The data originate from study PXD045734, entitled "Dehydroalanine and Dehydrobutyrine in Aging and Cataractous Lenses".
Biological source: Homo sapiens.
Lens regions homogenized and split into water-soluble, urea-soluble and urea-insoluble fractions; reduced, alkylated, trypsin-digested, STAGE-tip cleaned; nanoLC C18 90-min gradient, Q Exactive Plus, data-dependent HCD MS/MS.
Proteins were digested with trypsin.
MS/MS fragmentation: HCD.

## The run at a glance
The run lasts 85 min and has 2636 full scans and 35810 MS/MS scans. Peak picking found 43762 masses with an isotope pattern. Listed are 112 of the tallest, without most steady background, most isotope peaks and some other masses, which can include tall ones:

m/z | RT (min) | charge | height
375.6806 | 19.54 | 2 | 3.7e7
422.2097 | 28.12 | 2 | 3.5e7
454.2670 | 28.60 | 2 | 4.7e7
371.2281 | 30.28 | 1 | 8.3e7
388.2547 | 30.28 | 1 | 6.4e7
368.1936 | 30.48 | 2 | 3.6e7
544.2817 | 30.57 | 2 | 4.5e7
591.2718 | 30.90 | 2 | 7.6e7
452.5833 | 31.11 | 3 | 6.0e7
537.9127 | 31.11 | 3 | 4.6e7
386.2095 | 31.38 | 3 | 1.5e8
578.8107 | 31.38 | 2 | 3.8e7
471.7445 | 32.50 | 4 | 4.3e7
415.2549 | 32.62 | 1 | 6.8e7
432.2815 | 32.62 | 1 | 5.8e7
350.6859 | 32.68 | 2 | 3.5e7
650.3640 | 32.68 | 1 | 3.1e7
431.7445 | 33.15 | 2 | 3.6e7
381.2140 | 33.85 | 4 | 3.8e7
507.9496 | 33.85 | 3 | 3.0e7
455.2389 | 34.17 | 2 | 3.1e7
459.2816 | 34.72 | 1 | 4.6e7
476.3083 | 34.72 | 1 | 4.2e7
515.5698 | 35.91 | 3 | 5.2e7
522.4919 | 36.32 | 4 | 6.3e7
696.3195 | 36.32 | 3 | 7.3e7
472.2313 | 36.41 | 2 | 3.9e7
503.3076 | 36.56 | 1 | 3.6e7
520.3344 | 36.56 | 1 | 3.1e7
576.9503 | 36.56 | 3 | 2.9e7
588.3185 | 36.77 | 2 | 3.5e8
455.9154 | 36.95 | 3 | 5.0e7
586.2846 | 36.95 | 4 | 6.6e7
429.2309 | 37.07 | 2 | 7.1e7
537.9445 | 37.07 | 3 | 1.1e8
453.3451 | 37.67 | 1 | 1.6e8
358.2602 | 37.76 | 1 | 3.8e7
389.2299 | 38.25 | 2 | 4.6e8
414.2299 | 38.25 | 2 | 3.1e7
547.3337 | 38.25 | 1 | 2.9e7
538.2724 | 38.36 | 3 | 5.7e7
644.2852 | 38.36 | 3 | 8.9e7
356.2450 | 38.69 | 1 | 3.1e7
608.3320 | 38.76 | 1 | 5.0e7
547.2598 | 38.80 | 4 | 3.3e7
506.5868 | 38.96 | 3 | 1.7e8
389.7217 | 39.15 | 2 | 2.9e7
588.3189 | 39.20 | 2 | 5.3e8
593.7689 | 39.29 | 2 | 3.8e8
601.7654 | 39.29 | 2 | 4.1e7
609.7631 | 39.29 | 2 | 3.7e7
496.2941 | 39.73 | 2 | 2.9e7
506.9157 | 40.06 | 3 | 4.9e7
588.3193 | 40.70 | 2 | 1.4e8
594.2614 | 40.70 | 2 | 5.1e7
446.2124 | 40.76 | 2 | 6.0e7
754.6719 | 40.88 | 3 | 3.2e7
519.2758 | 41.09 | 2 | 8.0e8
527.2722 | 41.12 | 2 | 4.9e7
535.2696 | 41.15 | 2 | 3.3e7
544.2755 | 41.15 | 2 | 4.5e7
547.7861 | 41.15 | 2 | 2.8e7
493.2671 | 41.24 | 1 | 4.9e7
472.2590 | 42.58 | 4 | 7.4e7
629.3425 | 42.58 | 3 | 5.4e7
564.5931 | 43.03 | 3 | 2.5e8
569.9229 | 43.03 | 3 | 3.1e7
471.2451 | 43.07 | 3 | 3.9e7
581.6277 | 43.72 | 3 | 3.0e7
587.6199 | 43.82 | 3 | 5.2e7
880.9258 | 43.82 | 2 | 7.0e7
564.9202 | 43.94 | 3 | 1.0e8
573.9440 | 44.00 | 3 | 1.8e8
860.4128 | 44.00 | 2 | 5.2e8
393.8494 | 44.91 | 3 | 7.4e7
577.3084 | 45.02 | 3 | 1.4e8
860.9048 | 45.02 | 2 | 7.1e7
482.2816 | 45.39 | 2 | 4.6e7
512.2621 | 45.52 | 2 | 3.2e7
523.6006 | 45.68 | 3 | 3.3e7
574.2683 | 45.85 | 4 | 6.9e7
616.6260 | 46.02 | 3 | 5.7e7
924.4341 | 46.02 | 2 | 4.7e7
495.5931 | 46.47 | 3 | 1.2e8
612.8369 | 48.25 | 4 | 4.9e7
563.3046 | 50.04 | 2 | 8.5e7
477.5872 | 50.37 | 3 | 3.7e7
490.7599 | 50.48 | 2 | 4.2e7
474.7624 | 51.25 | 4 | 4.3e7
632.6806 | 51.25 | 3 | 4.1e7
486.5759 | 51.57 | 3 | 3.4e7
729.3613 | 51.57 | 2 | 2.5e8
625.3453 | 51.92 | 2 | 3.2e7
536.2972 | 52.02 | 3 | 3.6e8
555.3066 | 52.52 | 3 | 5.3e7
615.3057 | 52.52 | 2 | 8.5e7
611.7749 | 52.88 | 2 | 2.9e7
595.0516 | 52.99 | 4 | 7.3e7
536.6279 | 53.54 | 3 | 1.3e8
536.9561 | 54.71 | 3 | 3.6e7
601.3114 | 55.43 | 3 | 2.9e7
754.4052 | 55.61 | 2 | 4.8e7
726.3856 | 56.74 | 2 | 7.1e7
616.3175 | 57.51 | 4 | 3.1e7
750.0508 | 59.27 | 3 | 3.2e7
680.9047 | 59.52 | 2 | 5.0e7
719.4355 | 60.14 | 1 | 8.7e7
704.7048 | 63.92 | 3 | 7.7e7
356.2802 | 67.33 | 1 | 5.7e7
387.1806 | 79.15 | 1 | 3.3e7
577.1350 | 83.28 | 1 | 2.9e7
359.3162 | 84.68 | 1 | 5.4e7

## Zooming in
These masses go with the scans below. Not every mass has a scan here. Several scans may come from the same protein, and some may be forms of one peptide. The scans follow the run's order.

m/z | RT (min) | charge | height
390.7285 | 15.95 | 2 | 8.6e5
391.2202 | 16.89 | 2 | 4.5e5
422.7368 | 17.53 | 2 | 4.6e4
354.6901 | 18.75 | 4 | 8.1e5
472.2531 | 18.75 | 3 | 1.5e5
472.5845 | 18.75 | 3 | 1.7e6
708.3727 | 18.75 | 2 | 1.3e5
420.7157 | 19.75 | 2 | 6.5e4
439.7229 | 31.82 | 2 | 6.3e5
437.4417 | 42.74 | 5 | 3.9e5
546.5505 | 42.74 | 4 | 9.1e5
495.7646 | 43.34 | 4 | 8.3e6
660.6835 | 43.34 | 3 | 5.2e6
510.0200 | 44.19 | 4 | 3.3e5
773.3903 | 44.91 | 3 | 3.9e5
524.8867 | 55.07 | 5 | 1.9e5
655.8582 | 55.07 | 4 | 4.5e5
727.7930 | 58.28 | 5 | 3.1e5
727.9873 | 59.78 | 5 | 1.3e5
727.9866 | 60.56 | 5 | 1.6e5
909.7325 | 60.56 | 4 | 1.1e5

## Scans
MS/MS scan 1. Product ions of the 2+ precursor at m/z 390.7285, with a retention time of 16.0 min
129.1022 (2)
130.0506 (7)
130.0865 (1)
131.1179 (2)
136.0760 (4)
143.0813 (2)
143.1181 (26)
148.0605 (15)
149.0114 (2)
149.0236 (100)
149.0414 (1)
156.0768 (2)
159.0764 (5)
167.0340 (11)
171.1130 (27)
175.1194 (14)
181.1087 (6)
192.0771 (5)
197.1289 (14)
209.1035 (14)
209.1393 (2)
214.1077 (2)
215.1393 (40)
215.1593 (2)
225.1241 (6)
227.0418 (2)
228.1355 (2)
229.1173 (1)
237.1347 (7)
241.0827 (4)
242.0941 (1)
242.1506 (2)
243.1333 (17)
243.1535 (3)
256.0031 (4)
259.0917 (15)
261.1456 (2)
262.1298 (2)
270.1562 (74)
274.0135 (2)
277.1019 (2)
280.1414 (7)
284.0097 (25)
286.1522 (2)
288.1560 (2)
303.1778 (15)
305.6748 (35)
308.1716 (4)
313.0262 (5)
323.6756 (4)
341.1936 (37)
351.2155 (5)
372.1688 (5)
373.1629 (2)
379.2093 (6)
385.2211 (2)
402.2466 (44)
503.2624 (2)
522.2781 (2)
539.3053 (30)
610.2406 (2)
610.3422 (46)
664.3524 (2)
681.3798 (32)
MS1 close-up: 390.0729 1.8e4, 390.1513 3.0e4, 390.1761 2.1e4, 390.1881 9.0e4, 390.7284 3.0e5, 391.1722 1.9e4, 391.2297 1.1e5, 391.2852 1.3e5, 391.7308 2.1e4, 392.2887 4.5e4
Call: VAAHVQR (confidence 99%)
Source protein: Filensin (BFSP1, Q12934)
Assignments: 175.1194 -> y1; 303.1778 -> y2; 402.2466 -> y3; 539.3053 -> y4; 270.1562 -> y4++; 610.3422 -> y5; 305.6748 -> y5++; 681.3798 -> y6; 341.1936 -> y6++; 171.1130 -> b2; 242.1506 -> b3; 379.2093 -> b4; 286.1522 -> y2-NH3; 385.2211 -> y3-NH3; 522.2781 -> y4-NH3; 664.3524 -> y6-NH3; 143.1181 -> a2; 351.2155 -> a4; 143.0813 -> int AA; 181.1087 -> int AH-CO; 209.1035 -> int AH; 209.1393 -> int HV-CO; 228.1355 -> int VQ; 237.1347 -> int HV; 280.1414 -> int AAH; 308.1716 -> int AHV

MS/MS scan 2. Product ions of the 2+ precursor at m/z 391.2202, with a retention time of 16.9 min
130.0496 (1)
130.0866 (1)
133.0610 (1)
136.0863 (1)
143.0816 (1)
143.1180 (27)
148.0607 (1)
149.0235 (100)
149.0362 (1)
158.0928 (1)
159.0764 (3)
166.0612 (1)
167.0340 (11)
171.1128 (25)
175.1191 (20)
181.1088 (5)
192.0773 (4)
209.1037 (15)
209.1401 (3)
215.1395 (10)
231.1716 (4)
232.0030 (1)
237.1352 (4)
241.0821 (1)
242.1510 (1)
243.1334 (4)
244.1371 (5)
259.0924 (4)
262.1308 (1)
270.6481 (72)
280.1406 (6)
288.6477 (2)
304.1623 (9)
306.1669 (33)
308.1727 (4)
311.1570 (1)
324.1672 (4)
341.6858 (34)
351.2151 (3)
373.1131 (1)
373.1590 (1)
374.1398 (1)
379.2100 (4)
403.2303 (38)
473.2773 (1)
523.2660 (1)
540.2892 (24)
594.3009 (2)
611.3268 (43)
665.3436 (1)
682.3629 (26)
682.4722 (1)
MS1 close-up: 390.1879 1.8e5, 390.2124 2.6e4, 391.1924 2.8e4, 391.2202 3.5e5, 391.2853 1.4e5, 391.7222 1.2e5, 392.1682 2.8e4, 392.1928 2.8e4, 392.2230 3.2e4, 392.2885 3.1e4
Compared with scan 1, this peptide measures about 0.98 Da heavier. Recurring here: scan 1's b2, b3, b4 and y1. Moved by the same mass, divided by the ion's charge: scan 1's y2 to 304.1623, y3 to 403.2303, y4 to 540.2892, y4++ to 270.6481, y5 to 611.3268.
Call: VAAHVQ(deam)R (confidence 99%)
Source protein: Filensin (BFSP1, Q12934)
Assignments: 175.1191 -> y1; 304.1623 -> y2; 403.2303 -> y3; 540.2892 -> y4; 270.6481 -> y4++; 611.3268 -> y5; 306.1669 -> y5++; 682.3629 -> y6; 341.6858 -> y6++; 171.1128 -> b2; 242.1510 -> b3; 379.2100 -> b4; 158.0928 -> y1-NH3; 523.2660 -> y4-NH3; 594.3009 -> y5-NH3; 665.3436 -> y6-NH3; 143.1180 -> a2; 351.2151 -> a4; 143.0816 -> int AA; 181.1088 -> int AH-CO; 209.1037 -> int AH; 209.1401 -> int HV-CO; 237.1352 -> int HV; 280.1406 -> int AAH; 308.1727 -> int AHV

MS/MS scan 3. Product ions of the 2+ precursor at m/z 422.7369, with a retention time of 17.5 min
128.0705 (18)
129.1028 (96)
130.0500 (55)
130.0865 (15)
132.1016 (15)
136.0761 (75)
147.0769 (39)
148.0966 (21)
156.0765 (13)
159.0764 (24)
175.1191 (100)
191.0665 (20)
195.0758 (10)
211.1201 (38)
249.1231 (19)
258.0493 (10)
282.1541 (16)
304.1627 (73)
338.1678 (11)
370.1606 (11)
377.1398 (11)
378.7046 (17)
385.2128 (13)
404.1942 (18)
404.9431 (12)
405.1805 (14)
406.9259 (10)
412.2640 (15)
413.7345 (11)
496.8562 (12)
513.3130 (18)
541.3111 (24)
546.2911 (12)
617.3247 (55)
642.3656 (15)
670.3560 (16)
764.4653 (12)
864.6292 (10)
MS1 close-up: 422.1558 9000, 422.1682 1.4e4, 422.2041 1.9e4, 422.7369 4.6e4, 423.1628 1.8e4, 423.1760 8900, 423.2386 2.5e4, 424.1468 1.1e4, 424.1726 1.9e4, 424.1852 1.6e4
Call: ARALEQ(deam)R (confidence 99%)
Source protein: Filensin (BFSP1, Q12934)
Assignments: 175.1191 -> y1; 304.1627 -> y2; 546.2911 -> y4; 617.3247 -> y5; 412.2640 -> b4; 541.3111 -> b5; 670.3560 -> b6; 378.7046 -> y6-NH3++; 211.1201 -> b2-NH3; 282.1541 -> b3-NH3; 513.3130 -> a5; 413.7345 -> precursor-H2O++

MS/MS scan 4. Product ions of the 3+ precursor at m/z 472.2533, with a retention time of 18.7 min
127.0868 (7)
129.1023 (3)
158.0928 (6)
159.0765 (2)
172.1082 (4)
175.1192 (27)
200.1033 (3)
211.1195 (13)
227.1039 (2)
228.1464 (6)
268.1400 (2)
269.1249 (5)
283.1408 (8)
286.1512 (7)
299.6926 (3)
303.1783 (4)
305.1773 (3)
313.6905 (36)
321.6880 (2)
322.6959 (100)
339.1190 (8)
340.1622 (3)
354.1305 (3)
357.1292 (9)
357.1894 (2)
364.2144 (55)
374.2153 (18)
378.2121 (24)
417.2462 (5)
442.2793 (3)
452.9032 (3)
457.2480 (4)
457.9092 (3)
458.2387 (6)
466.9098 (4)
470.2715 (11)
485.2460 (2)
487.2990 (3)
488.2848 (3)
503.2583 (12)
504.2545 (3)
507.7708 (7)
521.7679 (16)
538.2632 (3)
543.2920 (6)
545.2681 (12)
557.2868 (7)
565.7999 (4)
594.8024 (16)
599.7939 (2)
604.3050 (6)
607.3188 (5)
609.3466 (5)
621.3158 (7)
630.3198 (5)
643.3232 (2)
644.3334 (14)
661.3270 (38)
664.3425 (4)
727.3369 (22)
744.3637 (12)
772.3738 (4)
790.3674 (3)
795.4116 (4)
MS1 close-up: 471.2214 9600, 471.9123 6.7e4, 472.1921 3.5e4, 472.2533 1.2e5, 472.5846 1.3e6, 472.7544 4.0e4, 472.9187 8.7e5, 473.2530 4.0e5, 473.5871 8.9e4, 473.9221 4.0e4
Call: ARLERQGTEAQR (confidence 90%)
Source protein: Filensin (BFSP1, Q12934)
Assignments: 175.1192 -> y1; 303.1783 -> y2; 374.2153 -> y3; 503.2583 -> y4; 604.3050 -> y5; 661.3270 -> y6; 228.1464 -> b2; 470.2715 -> b4; 313.6905 -> b5++; 158.0928 -> y1-NH3; 286.1512 -> y2-NH3; 357.1894 -> y3-NH3; 485.2460 -> y4-H2O; 643.3232 -> y6-H2O; 211.1195 -> b2-NH3; 609.3466 -> b5-NH3; 305.1773 -> b5-NH3++; 442.2793 -> a4

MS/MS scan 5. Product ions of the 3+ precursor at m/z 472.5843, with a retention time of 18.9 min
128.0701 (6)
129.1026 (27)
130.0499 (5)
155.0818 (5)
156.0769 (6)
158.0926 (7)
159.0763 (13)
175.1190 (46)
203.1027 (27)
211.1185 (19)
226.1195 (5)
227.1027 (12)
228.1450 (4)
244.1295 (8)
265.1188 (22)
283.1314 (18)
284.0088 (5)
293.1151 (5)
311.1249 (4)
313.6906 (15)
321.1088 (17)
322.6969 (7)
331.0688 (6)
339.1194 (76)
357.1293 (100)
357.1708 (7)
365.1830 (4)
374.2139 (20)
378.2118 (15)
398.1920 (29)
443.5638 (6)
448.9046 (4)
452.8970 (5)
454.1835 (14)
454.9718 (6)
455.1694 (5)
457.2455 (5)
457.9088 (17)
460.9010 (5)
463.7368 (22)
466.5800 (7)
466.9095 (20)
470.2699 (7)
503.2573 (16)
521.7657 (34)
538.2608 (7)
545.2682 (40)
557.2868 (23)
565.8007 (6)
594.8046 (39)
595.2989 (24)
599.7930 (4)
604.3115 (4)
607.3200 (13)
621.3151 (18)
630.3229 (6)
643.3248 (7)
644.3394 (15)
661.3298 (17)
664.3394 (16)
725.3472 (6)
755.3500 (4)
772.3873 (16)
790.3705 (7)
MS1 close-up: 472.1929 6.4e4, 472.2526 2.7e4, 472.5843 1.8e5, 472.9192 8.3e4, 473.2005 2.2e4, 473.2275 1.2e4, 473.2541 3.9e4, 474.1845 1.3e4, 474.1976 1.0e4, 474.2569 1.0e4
Compared with scan 4, the neutral mass is about 0.99 Da heavier. Shared peaks include scan 4's b2, b4, b5++, y1, y3, y4, y5 and y6.
Call: ARLERQ(deam)GTEAQR (confidence 99%)
Source protein: Filensin (BFSP1, Q12934)
Assignments: 175.1190 -> y1; 374.2139 -> y3; 503.2573 -> y4; 604.3115 -> y5; 661.3298 -> y6; 790.3705 -> y7; 538.2608 -> y9++; 594.8046 -> y10++; 448.9046 -> y11+++; 228.1450 -> b2; 470.2699 -> b4; 313.6906 -> b5++; 378.2118 -> b6++; 457.2455 -> b8++; 521.7657 -> b9++; 557.2868 -> b10++; 621.3151 -> b11++; 158.0926 -> y1-NH3; 664.3394 -> y11-NH3++; 211.1185 -> b2-NH3; 466.5800 -> precursor-H2O+++; 466.9095 -> precursor-NH3+++

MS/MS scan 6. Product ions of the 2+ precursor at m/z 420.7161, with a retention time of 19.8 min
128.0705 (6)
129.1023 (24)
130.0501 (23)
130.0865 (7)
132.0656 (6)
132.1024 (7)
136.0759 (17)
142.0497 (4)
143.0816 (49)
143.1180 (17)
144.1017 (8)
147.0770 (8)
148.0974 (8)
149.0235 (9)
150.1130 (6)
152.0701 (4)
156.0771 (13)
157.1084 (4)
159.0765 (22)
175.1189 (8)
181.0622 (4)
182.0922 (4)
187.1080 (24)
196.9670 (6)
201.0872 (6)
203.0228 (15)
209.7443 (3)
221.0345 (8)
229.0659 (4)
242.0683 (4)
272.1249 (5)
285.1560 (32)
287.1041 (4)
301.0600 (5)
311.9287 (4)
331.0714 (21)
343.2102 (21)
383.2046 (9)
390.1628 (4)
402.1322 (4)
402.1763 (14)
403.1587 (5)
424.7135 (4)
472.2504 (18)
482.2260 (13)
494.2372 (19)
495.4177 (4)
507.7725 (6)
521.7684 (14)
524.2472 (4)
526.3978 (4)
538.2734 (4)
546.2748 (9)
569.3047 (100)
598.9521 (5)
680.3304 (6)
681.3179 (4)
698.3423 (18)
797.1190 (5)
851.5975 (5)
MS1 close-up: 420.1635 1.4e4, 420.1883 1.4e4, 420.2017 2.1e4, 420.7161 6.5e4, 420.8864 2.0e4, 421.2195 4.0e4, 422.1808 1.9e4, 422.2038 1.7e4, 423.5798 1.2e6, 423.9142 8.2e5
Call: AAEPERPA (confidence 98%)
Source protein: Filensin (BFSP1, Q12934)
Assignments: 187.1080 -> y2; 343.2102 -> y3; 472.2504 -> y4; 569.3047 -> y5; 285.1560 -> y5++; 698.3423 -> y6; 143.0816 -> b2; 272.1249 -> b3; 680.3304 -> y6-H2O; 681.3179 -> y6-NH3; 383.2046 -> int PER

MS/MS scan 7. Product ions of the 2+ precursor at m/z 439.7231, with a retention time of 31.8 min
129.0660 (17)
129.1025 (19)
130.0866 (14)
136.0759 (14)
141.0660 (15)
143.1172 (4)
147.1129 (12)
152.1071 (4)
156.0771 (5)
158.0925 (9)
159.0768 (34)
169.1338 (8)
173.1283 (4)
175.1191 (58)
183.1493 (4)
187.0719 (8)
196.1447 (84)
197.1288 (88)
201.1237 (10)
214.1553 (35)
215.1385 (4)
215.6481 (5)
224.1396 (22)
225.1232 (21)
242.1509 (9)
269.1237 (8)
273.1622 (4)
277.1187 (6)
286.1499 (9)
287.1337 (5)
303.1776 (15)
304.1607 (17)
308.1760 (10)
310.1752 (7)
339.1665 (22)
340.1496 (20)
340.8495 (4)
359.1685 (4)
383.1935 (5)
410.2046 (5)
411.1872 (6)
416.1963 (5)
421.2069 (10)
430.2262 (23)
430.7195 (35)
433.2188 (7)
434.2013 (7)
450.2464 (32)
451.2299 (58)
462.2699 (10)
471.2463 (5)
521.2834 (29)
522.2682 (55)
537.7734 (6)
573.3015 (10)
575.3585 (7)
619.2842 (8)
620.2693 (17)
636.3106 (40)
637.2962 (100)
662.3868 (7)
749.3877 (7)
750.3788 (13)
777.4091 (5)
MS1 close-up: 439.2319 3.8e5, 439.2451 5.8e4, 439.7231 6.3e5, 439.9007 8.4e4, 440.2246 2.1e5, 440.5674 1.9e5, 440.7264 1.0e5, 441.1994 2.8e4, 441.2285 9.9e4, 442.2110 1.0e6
Call: QLDAFQ(deam)R (confidence 98%)
Source protein: Filensin (BFSP1, Q12934)
Assignments: 175.1191 -> y1; 304.1607 -> y2; 451.2299 -> y3; 522.2682 -> y4; 637.2962 -> y5; 750.3788 -> y6; 242.1509 -> b2; 158.0925 -> y1-NH3; 286.1499 -> y2-H2O; 287.1337 -> y2-NH3; 433.2188 -> y3-H2O; 434.2013 -> y3-NH3; 619.2842 -> y5-H2O; 620.2693 -> y5-NH3; 224.1396 -> b2-H2O; 225.1232 -> b2-NH3; 339.1665 -> b3-H2O; 340.1496 -> b3-NH3; 410.2046 -> b4-H2O; 411.1872 -> b4-NH3; 214.1553 -> a2; 430.7195 -> precursor-H2O++; 159.0768 -> int DA-CO; 187.0719 -> int DA; 277.1187 -> int FQ(deam)

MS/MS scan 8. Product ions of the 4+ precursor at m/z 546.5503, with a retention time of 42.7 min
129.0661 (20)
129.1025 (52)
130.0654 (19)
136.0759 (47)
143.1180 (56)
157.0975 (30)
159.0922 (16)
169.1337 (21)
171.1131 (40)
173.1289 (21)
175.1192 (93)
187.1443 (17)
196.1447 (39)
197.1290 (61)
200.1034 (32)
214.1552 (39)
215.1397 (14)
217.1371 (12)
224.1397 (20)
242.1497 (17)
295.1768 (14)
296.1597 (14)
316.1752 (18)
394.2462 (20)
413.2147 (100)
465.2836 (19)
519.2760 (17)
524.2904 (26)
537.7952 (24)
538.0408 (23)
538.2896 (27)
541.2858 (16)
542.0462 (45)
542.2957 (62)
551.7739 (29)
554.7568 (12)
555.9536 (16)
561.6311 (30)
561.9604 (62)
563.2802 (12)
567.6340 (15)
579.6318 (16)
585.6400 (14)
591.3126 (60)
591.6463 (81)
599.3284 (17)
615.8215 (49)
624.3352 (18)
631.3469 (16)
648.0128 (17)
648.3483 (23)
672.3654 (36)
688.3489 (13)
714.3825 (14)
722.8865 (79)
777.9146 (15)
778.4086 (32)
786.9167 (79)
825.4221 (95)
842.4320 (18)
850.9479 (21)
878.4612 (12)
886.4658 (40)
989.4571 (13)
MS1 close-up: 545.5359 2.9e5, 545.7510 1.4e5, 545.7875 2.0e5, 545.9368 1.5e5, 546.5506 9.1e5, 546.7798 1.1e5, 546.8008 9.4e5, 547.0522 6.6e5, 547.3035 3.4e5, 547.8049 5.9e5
Call: QLAVAQQTLKNELDRYHR (confidence 99%)
Source protein: Filensin (BFSP1, Q12934)
Assignments: 175.1192 -> y1; 631.3469 -> y4; 316.1752 -> y4++; 551.7739 -> y8++; 615.8215 -> y9++; 672.3654 -> y10++; 722.8865 -> y11++; 786.9167 -> y12++; 850.9479 -> y13++; 567.6340 -> y13+++; 886.4658 -> y14++; 591.3126 -> y14+++; 624.3352 -> y15+++; 648.0128 -> y16+++; 242.1497 -> b2; 842.4320 -> y6-NH3; 777.9146 -> y12-H2O++; 778.4086 -> y12-NH3++; 224.1397 -> b2-H2O; 295.1768 -> b3-H2O; 296.1597 -> b3-NH3; 394.2462 -> b4-H2O; 465.2836 -> b5-H2O; 214.1552 -> a2; 542.0462 -> precursor-H2O++++; 542.2957 -> precursor-NH3++++; 143.1180 -> int AV-CO; 171.1131 -> int AV; 187.1443 -> int TL-CO; 197.1290 -> int TL-H2O; 200.1034 -> int AQ; 215.1397 -> int TL; 136.0759 -> Imm-Y; 591.6463 -> y14+++ isotope; 648.3483 -> y16+++ isotope

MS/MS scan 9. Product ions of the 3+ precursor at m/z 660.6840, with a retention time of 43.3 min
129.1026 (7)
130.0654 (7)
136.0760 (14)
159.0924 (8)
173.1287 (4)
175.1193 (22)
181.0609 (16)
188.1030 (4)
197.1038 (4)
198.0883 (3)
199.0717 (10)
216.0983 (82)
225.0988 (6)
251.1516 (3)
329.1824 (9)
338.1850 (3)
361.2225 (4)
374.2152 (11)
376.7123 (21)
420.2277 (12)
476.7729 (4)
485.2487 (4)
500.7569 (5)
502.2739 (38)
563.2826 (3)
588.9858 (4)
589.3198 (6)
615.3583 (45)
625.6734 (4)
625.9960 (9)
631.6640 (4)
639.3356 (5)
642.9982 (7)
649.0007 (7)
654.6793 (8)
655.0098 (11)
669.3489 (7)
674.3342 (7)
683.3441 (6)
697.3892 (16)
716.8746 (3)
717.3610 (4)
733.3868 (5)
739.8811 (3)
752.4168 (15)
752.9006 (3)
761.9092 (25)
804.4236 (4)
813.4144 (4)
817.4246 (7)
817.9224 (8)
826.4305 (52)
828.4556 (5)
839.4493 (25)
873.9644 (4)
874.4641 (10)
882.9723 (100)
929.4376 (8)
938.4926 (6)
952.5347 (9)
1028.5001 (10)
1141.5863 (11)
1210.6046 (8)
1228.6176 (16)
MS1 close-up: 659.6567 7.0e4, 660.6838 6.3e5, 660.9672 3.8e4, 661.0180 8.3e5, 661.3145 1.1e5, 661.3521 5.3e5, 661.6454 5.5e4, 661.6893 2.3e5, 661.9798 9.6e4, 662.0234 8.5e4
Call: SQLEEGREVLSHLQAQR (confidence 99%)
Source protein: Filensin (BFSP1, Q12934)
Assignments: 175.1193 -> y1; 374.2152 -> y3; 502.2739 -> y4; 615.3583 -> y5; 752.4168 -> y6; 376.7123 -> y6++; 839.4493 -> y7; 420.2277 -> y7++; 952.5347 -> y8; 476.7729 -> y8++; 697.3892 -> y12++; 761.9092 -> y13++; 826.4305 -> y14++; 882.9723 -> y15++; 588.9858 -> y15+++; 216.0983 -> b2; 329.1824 -> b3; 929.4376 -> b8; 1028.5001 -> b9; 1141.5863 -> b10; 1228.6176 -> b11; 683.3441 -> b12++; 739.8811 -> b13++; 485.2487 -> y4-NH3; 752.9006 -> y13-H2O++; 817.4246 -> y14-H2O++; 817.9224 -> y14-NH3++; 873.9644 -> y15-H2O++; 874.4641 -> y15-NH3++; 938.4926 -> y16-NH3++; 198.0883 -> b2-H2O; 199.0717 -> b2-NH3; 1210.6046 -> b11-H2O; 674.3342 -> b12-H2O++; 188.1030 -> a2; 654.6793 -> precursor-H2O+++; 655.0098 -> precursor-NH3+++; 197.1038 -> int SH-CO; 225.0988 -> int SH; 251.1516 -> int HL; 338.1850 -> int LSH; 589.3198 -> y15+++ isotope

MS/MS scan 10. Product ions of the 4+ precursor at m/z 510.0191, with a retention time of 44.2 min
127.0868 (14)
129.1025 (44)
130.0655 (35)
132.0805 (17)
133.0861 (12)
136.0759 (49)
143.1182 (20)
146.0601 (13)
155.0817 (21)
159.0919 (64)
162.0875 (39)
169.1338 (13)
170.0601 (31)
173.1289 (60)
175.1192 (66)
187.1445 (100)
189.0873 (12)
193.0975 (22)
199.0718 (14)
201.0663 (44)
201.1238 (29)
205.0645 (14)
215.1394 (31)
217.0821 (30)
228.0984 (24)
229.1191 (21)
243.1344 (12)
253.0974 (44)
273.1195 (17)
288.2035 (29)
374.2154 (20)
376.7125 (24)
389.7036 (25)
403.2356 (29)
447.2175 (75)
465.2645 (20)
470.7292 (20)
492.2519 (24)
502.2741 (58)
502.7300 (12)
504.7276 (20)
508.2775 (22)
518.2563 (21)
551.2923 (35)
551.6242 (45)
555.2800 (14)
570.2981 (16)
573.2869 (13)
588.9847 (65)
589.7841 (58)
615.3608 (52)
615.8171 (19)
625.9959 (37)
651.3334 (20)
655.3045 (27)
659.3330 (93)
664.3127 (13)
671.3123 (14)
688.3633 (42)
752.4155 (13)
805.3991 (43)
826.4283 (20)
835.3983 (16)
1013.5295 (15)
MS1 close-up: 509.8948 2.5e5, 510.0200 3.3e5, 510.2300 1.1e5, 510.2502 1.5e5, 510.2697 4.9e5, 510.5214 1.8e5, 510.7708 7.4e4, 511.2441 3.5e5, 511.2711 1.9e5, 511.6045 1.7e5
Relative to scan 9, this peptide measures about 57.02 Da heavier. The peaks in common include that scan's y1, y3, y4, y5, y6, y6++, y14++ and y15+++. Moved by the same mass: that scan's b2 to 273.1195.
Call: (cam)-SQLEEGREVLSHLQAQR (confidence 70%)
Source protein: Filensin (BFSP1, Q12934), if the peptide is right
Assignments: 175.1192 -> y1; 374.2154 -> y3; 502.2741 -> y4; 615.3608 -> y5; 752.4155 -> y6; 376.7125 -> y6++; 465.2645 -> y12+++; 508.2775 -> y13+++; 826.4283 -> y14++; 551.2923 -> y14+++; 588.9847 -> y15+++; 273.1195 -> b2; 555.2800 -> b14+++; 551.6242 -> y14+++ isotope

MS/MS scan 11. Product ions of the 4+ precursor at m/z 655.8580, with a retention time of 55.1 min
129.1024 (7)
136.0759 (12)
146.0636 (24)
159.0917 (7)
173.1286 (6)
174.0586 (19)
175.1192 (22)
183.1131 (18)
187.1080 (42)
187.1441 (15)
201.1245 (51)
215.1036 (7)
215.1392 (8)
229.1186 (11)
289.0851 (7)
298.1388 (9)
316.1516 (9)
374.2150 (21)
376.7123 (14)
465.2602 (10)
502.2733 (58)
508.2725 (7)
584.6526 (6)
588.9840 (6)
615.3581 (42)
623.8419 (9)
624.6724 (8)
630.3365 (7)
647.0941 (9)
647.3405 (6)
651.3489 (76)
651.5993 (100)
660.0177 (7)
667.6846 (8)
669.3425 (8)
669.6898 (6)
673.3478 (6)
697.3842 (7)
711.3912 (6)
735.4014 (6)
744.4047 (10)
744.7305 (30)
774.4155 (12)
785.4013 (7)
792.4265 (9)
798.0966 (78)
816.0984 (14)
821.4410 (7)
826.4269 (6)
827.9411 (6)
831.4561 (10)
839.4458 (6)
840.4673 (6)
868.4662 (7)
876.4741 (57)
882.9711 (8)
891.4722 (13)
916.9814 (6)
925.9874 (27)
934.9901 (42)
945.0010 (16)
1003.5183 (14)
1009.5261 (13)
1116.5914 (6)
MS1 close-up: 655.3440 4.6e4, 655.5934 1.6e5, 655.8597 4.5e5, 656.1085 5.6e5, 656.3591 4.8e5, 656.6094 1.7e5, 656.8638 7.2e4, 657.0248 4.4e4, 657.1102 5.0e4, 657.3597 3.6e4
Compared with scan 9, the neutral mass is about 640.37 Da heavier. Recurring here: scan 9's y4, y5, y6++, y7, y12++, y14++, y15++ and y15+++. Moved by the same mass, divided by the ion's charge: that scan's b12++ to 1003.5183 (b18++ here).
Call: EVAALRSQ(deam)LEEGREVLSHLQAQR (confidence 85%)
Source protein: Filensin (BFSP1, Q12934)
Assignments: 175.1192 -> y1; 374.2150 -> y3; 502.2733 -> y4; 615.3581 -> y5; 376.7123 -> y6++; 839.4458 -> y7; 697.3842 -> y12++; 465.2602 -> y12+++; 508.2725 -> y13+++; 826.4269 -> y14++; 882.9711 -> y15++; 588.9840 -> y15+++; 774.4155 -> y20+++; 798.0966 -> y21+++; 229.1186 -> b2; 785.4013 -> b14++; 891.4722 -> b16++; 934.9901 -> b17++; 1003.5183 -> b18++; 669.3425 -> b18+++; 816.0984 -> b22+++; 821.4410 -> y7-H2O; 1116.5914 -> y19-H2O++; 925.9874 -> b17-H2O++; 201.1245 -> a2; 651.3489 -> precursor-H2O++++; 651.5993 -> precursor-NH3++++

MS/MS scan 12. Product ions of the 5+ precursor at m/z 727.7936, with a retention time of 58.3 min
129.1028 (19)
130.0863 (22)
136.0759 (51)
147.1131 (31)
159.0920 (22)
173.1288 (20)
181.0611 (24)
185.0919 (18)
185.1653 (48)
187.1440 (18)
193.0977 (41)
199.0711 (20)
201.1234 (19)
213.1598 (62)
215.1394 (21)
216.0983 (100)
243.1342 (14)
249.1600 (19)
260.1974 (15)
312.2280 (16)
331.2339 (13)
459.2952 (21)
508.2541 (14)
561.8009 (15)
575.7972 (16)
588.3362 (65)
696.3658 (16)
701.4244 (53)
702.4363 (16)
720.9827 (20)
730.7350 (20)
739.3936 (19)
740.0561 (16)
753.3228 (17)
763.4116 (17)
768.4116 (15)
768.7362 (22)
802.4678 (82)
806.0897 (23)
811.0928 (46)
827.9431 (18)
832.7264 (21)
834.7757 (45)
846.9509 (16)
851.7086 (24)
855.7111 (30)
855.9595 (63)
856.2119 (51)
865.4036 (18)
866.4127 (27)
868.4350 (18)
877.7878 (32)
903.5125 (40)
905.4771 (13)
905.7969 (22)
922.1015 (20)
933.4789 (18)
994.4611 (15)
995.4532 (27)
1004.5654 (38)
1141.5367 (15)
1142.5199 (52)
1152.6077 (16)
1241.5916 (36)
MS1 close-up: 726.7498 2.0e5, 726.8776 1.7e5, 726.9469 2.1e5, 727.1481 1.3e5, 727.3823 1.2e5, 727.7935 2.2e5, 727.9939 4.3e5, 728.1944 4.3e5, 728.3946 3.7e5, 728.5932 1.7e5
Call: SQLEEGREVLSHLQAQRVELQAQTTTLEQAIK picked at isotope +1 (confidence 45%); SQLEEGREVLSHLQ(deam)AQRVELQAQTTTLEQAIK (confidence 15%); SQLEEGREVLSHLQAQ(deam)RVELQAQTTTLEQAIK (confidence 10%); SQLEEGR(cit)EVLSHLQAQRVELQAQTTTLEQAIK (confidence 5%)
Source protein: Filensin (BFSP1, Q12934), if the peptide is right
Assignments, assuming the first: 147.1131 -> y1; 260.1974 -> y2; 331.2339 -> y3; 459.2952 -> y4; 588.3362 -> y5; 701.4244 -> y6; 802.4678 -> y7; 903.5125 -> y8; 1004.5654 -> y9; 216.0983 -> b2; 768.4116 -> b20+++; 811.0928 -> b21+++; 834.7757 -> b22+++; 129.1028 -> y1-H2O; 130.0863 -> y1-NH3; 199.0711 -> b2-NH3

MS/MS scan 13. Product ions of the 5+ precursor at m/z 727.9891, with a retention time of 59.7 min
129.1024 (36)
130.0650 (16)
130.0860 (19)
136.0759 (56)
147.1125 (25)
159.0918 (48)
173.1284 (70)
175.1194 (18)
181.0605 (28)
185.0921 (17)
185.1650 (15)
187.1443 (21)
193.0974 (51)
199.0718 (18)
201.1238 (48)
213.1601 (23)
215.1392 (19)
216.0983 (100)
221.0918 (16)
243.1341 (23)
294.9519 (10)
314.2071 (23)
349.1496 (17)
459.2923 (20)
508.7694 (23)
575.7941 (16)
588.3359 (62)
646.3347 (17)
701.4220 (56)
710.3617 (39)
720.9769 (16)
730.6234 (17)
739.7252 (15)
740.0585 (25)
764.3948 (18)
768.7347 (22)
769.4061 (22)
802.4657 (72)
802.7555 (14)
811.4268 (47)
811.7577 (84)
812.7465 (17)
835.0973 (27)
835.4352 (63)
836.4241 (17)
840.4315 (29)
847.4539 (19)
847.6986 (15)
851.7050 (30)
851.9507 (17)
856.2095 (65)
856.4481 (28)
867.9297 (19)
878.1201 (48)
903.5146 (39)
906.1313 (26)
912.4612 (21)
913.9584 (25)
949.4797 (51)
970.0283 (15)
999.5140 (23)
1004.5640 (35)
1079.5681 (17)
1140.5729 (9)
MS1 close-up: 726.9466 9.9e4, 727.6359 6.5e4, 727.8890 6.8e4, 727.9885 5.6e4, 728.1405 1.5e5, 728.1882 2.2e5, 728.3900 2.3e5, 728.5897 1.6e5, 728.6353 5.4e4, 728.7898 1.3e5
Call: SQLEEGREVLSHLQ(deam)AQRVELQAQTTTLEQAIK picked at isotope +1 (confidence 20%); SQLEEGREVLSHLQAQ(deam)RVELQAQTTTLEQAIK picked at isotope +1 (confidence 15%); SQLEEGREVLSHLQ(deam)AQRVELQ(deam)AQTTTLEQAIK (confidence 15%); SQLEEGREVLSHLQAQ(deam)RVELQ(deam)AQTTTLEQAIK (confidence 10%)
Source protein: Filensin (BFSP1, Q12934), if the peptide is right
Assignments, assuming the first: 147.1125 -> y1; 459.2923 -> y4; 588.3359 -> y5; 701.4220 -> y6; 802.4657 -> y7; 903.5146 -> y8; 1004.5640 -> y9; 216.0983 -> b2; 768.7347 -> b20+++; 811.4268 -> b21+++; 835.0973 -> b22+++; 129.1024 -> y1-H2O; 130.0860 -> y1-NH3; 314.2071 -> y3-NH3; 970.0283 -> y17-H2O++; 199.0718 -> b2-NH3; 811.7577 -> b21+++ isotope; 835.4352 -> b22+++ isotope

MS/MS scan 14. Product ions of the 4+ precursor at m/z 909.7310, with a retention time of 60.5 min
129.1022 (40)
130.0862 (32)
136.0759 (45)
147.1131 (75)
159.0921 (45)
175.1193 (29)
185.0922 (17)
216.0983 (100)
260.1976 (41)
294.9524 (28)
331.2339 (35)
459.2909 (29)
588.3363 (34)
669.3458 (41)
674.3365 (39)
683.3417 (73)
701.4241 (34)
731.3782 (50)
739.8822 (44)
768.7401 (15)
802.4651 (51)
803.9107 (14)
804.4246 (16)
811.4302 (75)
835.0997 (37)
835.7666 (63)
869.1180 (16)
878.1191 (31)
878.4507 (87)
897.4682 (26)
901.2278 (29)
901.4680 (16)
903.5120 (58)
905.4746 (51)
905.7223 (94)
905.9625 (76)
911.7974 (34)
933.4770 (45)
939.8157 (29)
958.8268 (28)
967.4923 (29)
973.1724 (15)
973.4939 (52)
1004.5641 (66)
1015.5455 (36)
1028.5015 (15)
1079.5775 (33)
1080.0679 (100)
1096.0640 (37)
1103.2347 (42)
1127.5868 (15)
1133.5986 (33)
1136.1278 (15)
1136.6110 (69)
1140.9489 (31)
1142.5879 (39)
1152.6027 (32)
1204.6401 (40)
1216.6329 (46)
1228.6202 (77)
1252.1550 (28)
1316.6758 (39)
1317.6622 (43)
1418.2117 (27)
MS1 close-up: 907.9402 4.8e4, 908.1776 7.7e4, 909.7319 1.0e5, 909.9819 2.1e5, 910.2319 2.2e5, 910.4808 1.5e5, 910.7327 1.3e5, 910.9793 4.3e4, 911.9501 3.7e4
Against scan 9, the neutral mass is about 1655.86 Da heavier. Recurring here: that scan's b2, b9, b11, b12++ and b13++. Shifted by that mass, divided by the ion's charge: scan 9's y15+++ to 1140.9489 (y30+++ here).
Call: SQLEEGREVLSHLQAQ(deam)RVELQAQ(deam)TTTLEQAIK (confidence 90%)
Source protein: Filensin (BFSP1, Q12934)
Assignments: 147.1131 -> y1; 260.1976 -> y2; 331.2339 -> y3; 459.2909 -> y4; 588.3363 -> y5; 701.4241 -> y6; 802.4651 -> y7; 903.5120 -> y8; 1004.5641 -> y9; 1133.5986 -> y10; 1204.6401 -> y11; 1015.5455 -> y18++; 1079.5775 -> y19++; 1136.1278 -> y20++; 1103.2347 -> y29+++; 1140.9489 -> y30+++; 216.0983 -> b2; 1028.5015 -> b9; 1228.6202 -> b11; 683.3417 -> b12++; 739.8822 -> b13++; 803.9107 -> b14++; 1096.0640 -> b19++; 1152.6027 -> b20++; 768.7401 -> b20+++; 1216.6329 -> b21++; 811.4302 -> b21+++; 1252.1550 -> b22++; 835.0997 -> b22+++; 1316.6758 -> b23++; 878.1191 -> b23+++; 911.7974 -> b24+++; 129.1022 -> y1-H2O; 130.0862 -> y1-NH3; 1127.5868 -> y20-NH3++; 674.3365 -> b12-H2O++; 731.3782 -> b13-NH3++; 973.4939 -> b17-NH3++; 905.4746 -> precursor-NH3++++; 878.4507 -> b23+++ isotope; 905.7223 -> precursor-NH3++++ isotope

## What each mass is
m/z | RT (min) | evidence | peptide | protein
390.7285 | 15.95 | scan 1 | VAAHVQR | BFSP1
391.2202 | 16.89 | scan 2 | VAAHVQ(deam)R | BFSP1
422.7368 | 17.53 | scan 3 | ARALEQ(deam)R | BFSP1
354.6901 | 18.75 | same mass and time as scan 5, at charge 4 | ARLERQ(deam)GTEAQR | BFSP1
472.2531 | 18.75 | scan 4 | ARLERQGTEAQR | BFSP1
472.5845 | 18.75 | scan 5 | ARLERQ(deam)GTEAQR | BFSP1
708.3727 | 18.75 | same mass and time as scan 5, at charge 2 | ARLERQ(deam)GTEAQR | BFSP1
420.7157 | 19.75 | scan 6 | AAEPERPA | BFSP1
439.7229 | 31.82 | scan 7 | QLDAFQ(deam)R | BFSP1
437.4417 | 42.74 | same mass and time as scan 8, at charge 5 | QLAVAQQTLKNELDRYHR | BFSP1
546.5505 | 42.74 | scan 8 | QLAVAQQTLKNELDRYHR | BFSP1
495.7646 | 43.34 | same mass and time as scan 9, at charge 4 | SQLEEGREVLSHLQAQR | BFSP1
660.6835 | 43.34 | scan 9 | SQLEEGREVLSHLQAQR | BFSP1
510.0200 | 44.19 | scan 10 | (cam)-SQLEEGREVLSHLQAQR (uncertain) | BFSP1, if the peptide is right
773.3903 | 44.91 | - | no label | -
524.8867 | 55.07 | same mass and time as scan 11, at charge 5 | EVAALRSQ(deam)LEEGREVLSHLQAQR | BFSP1
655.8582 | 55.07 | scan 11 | EVAALRSQ(deam)LEEGREVLSHLQAQR | BFSP1
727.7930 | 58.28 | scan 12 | SQLEEGREVLSHLQAQRVELQAQTTTLEQAIK picked at isotope +1 (only a guess) | BFSP1, if the peptide is right
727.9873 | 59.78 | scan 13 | SQLEEGREVLSHLQ(deam)AQRVELQAQTTTLEQAIK picked at isotope +1 (only a guess) | BFSP1, if the peptide is right
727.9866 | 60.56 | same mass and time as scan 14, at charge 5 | SQLEEGREVLSHLQAQ(deam)RVELQAQ(deam)TTTLEQAIK | BFSP1
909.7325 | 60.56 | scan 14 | SQLEEGREVLSHLQAQ(deam)RVELQAQ(deam)TTTLEQAIK | BFSP1

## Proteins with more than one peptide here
- Scans 1, 2, 3, 4, 5, 6, 7, 8, 9, 11 and 14: 9 peptides of Filensin (BFSP1, Q12934). These scans cover residues 24-31, 51-64, 71-77, 107-118, 217-254 and 294-311 of its 665 residues. Scans 10, 12 and 13 may belong here too.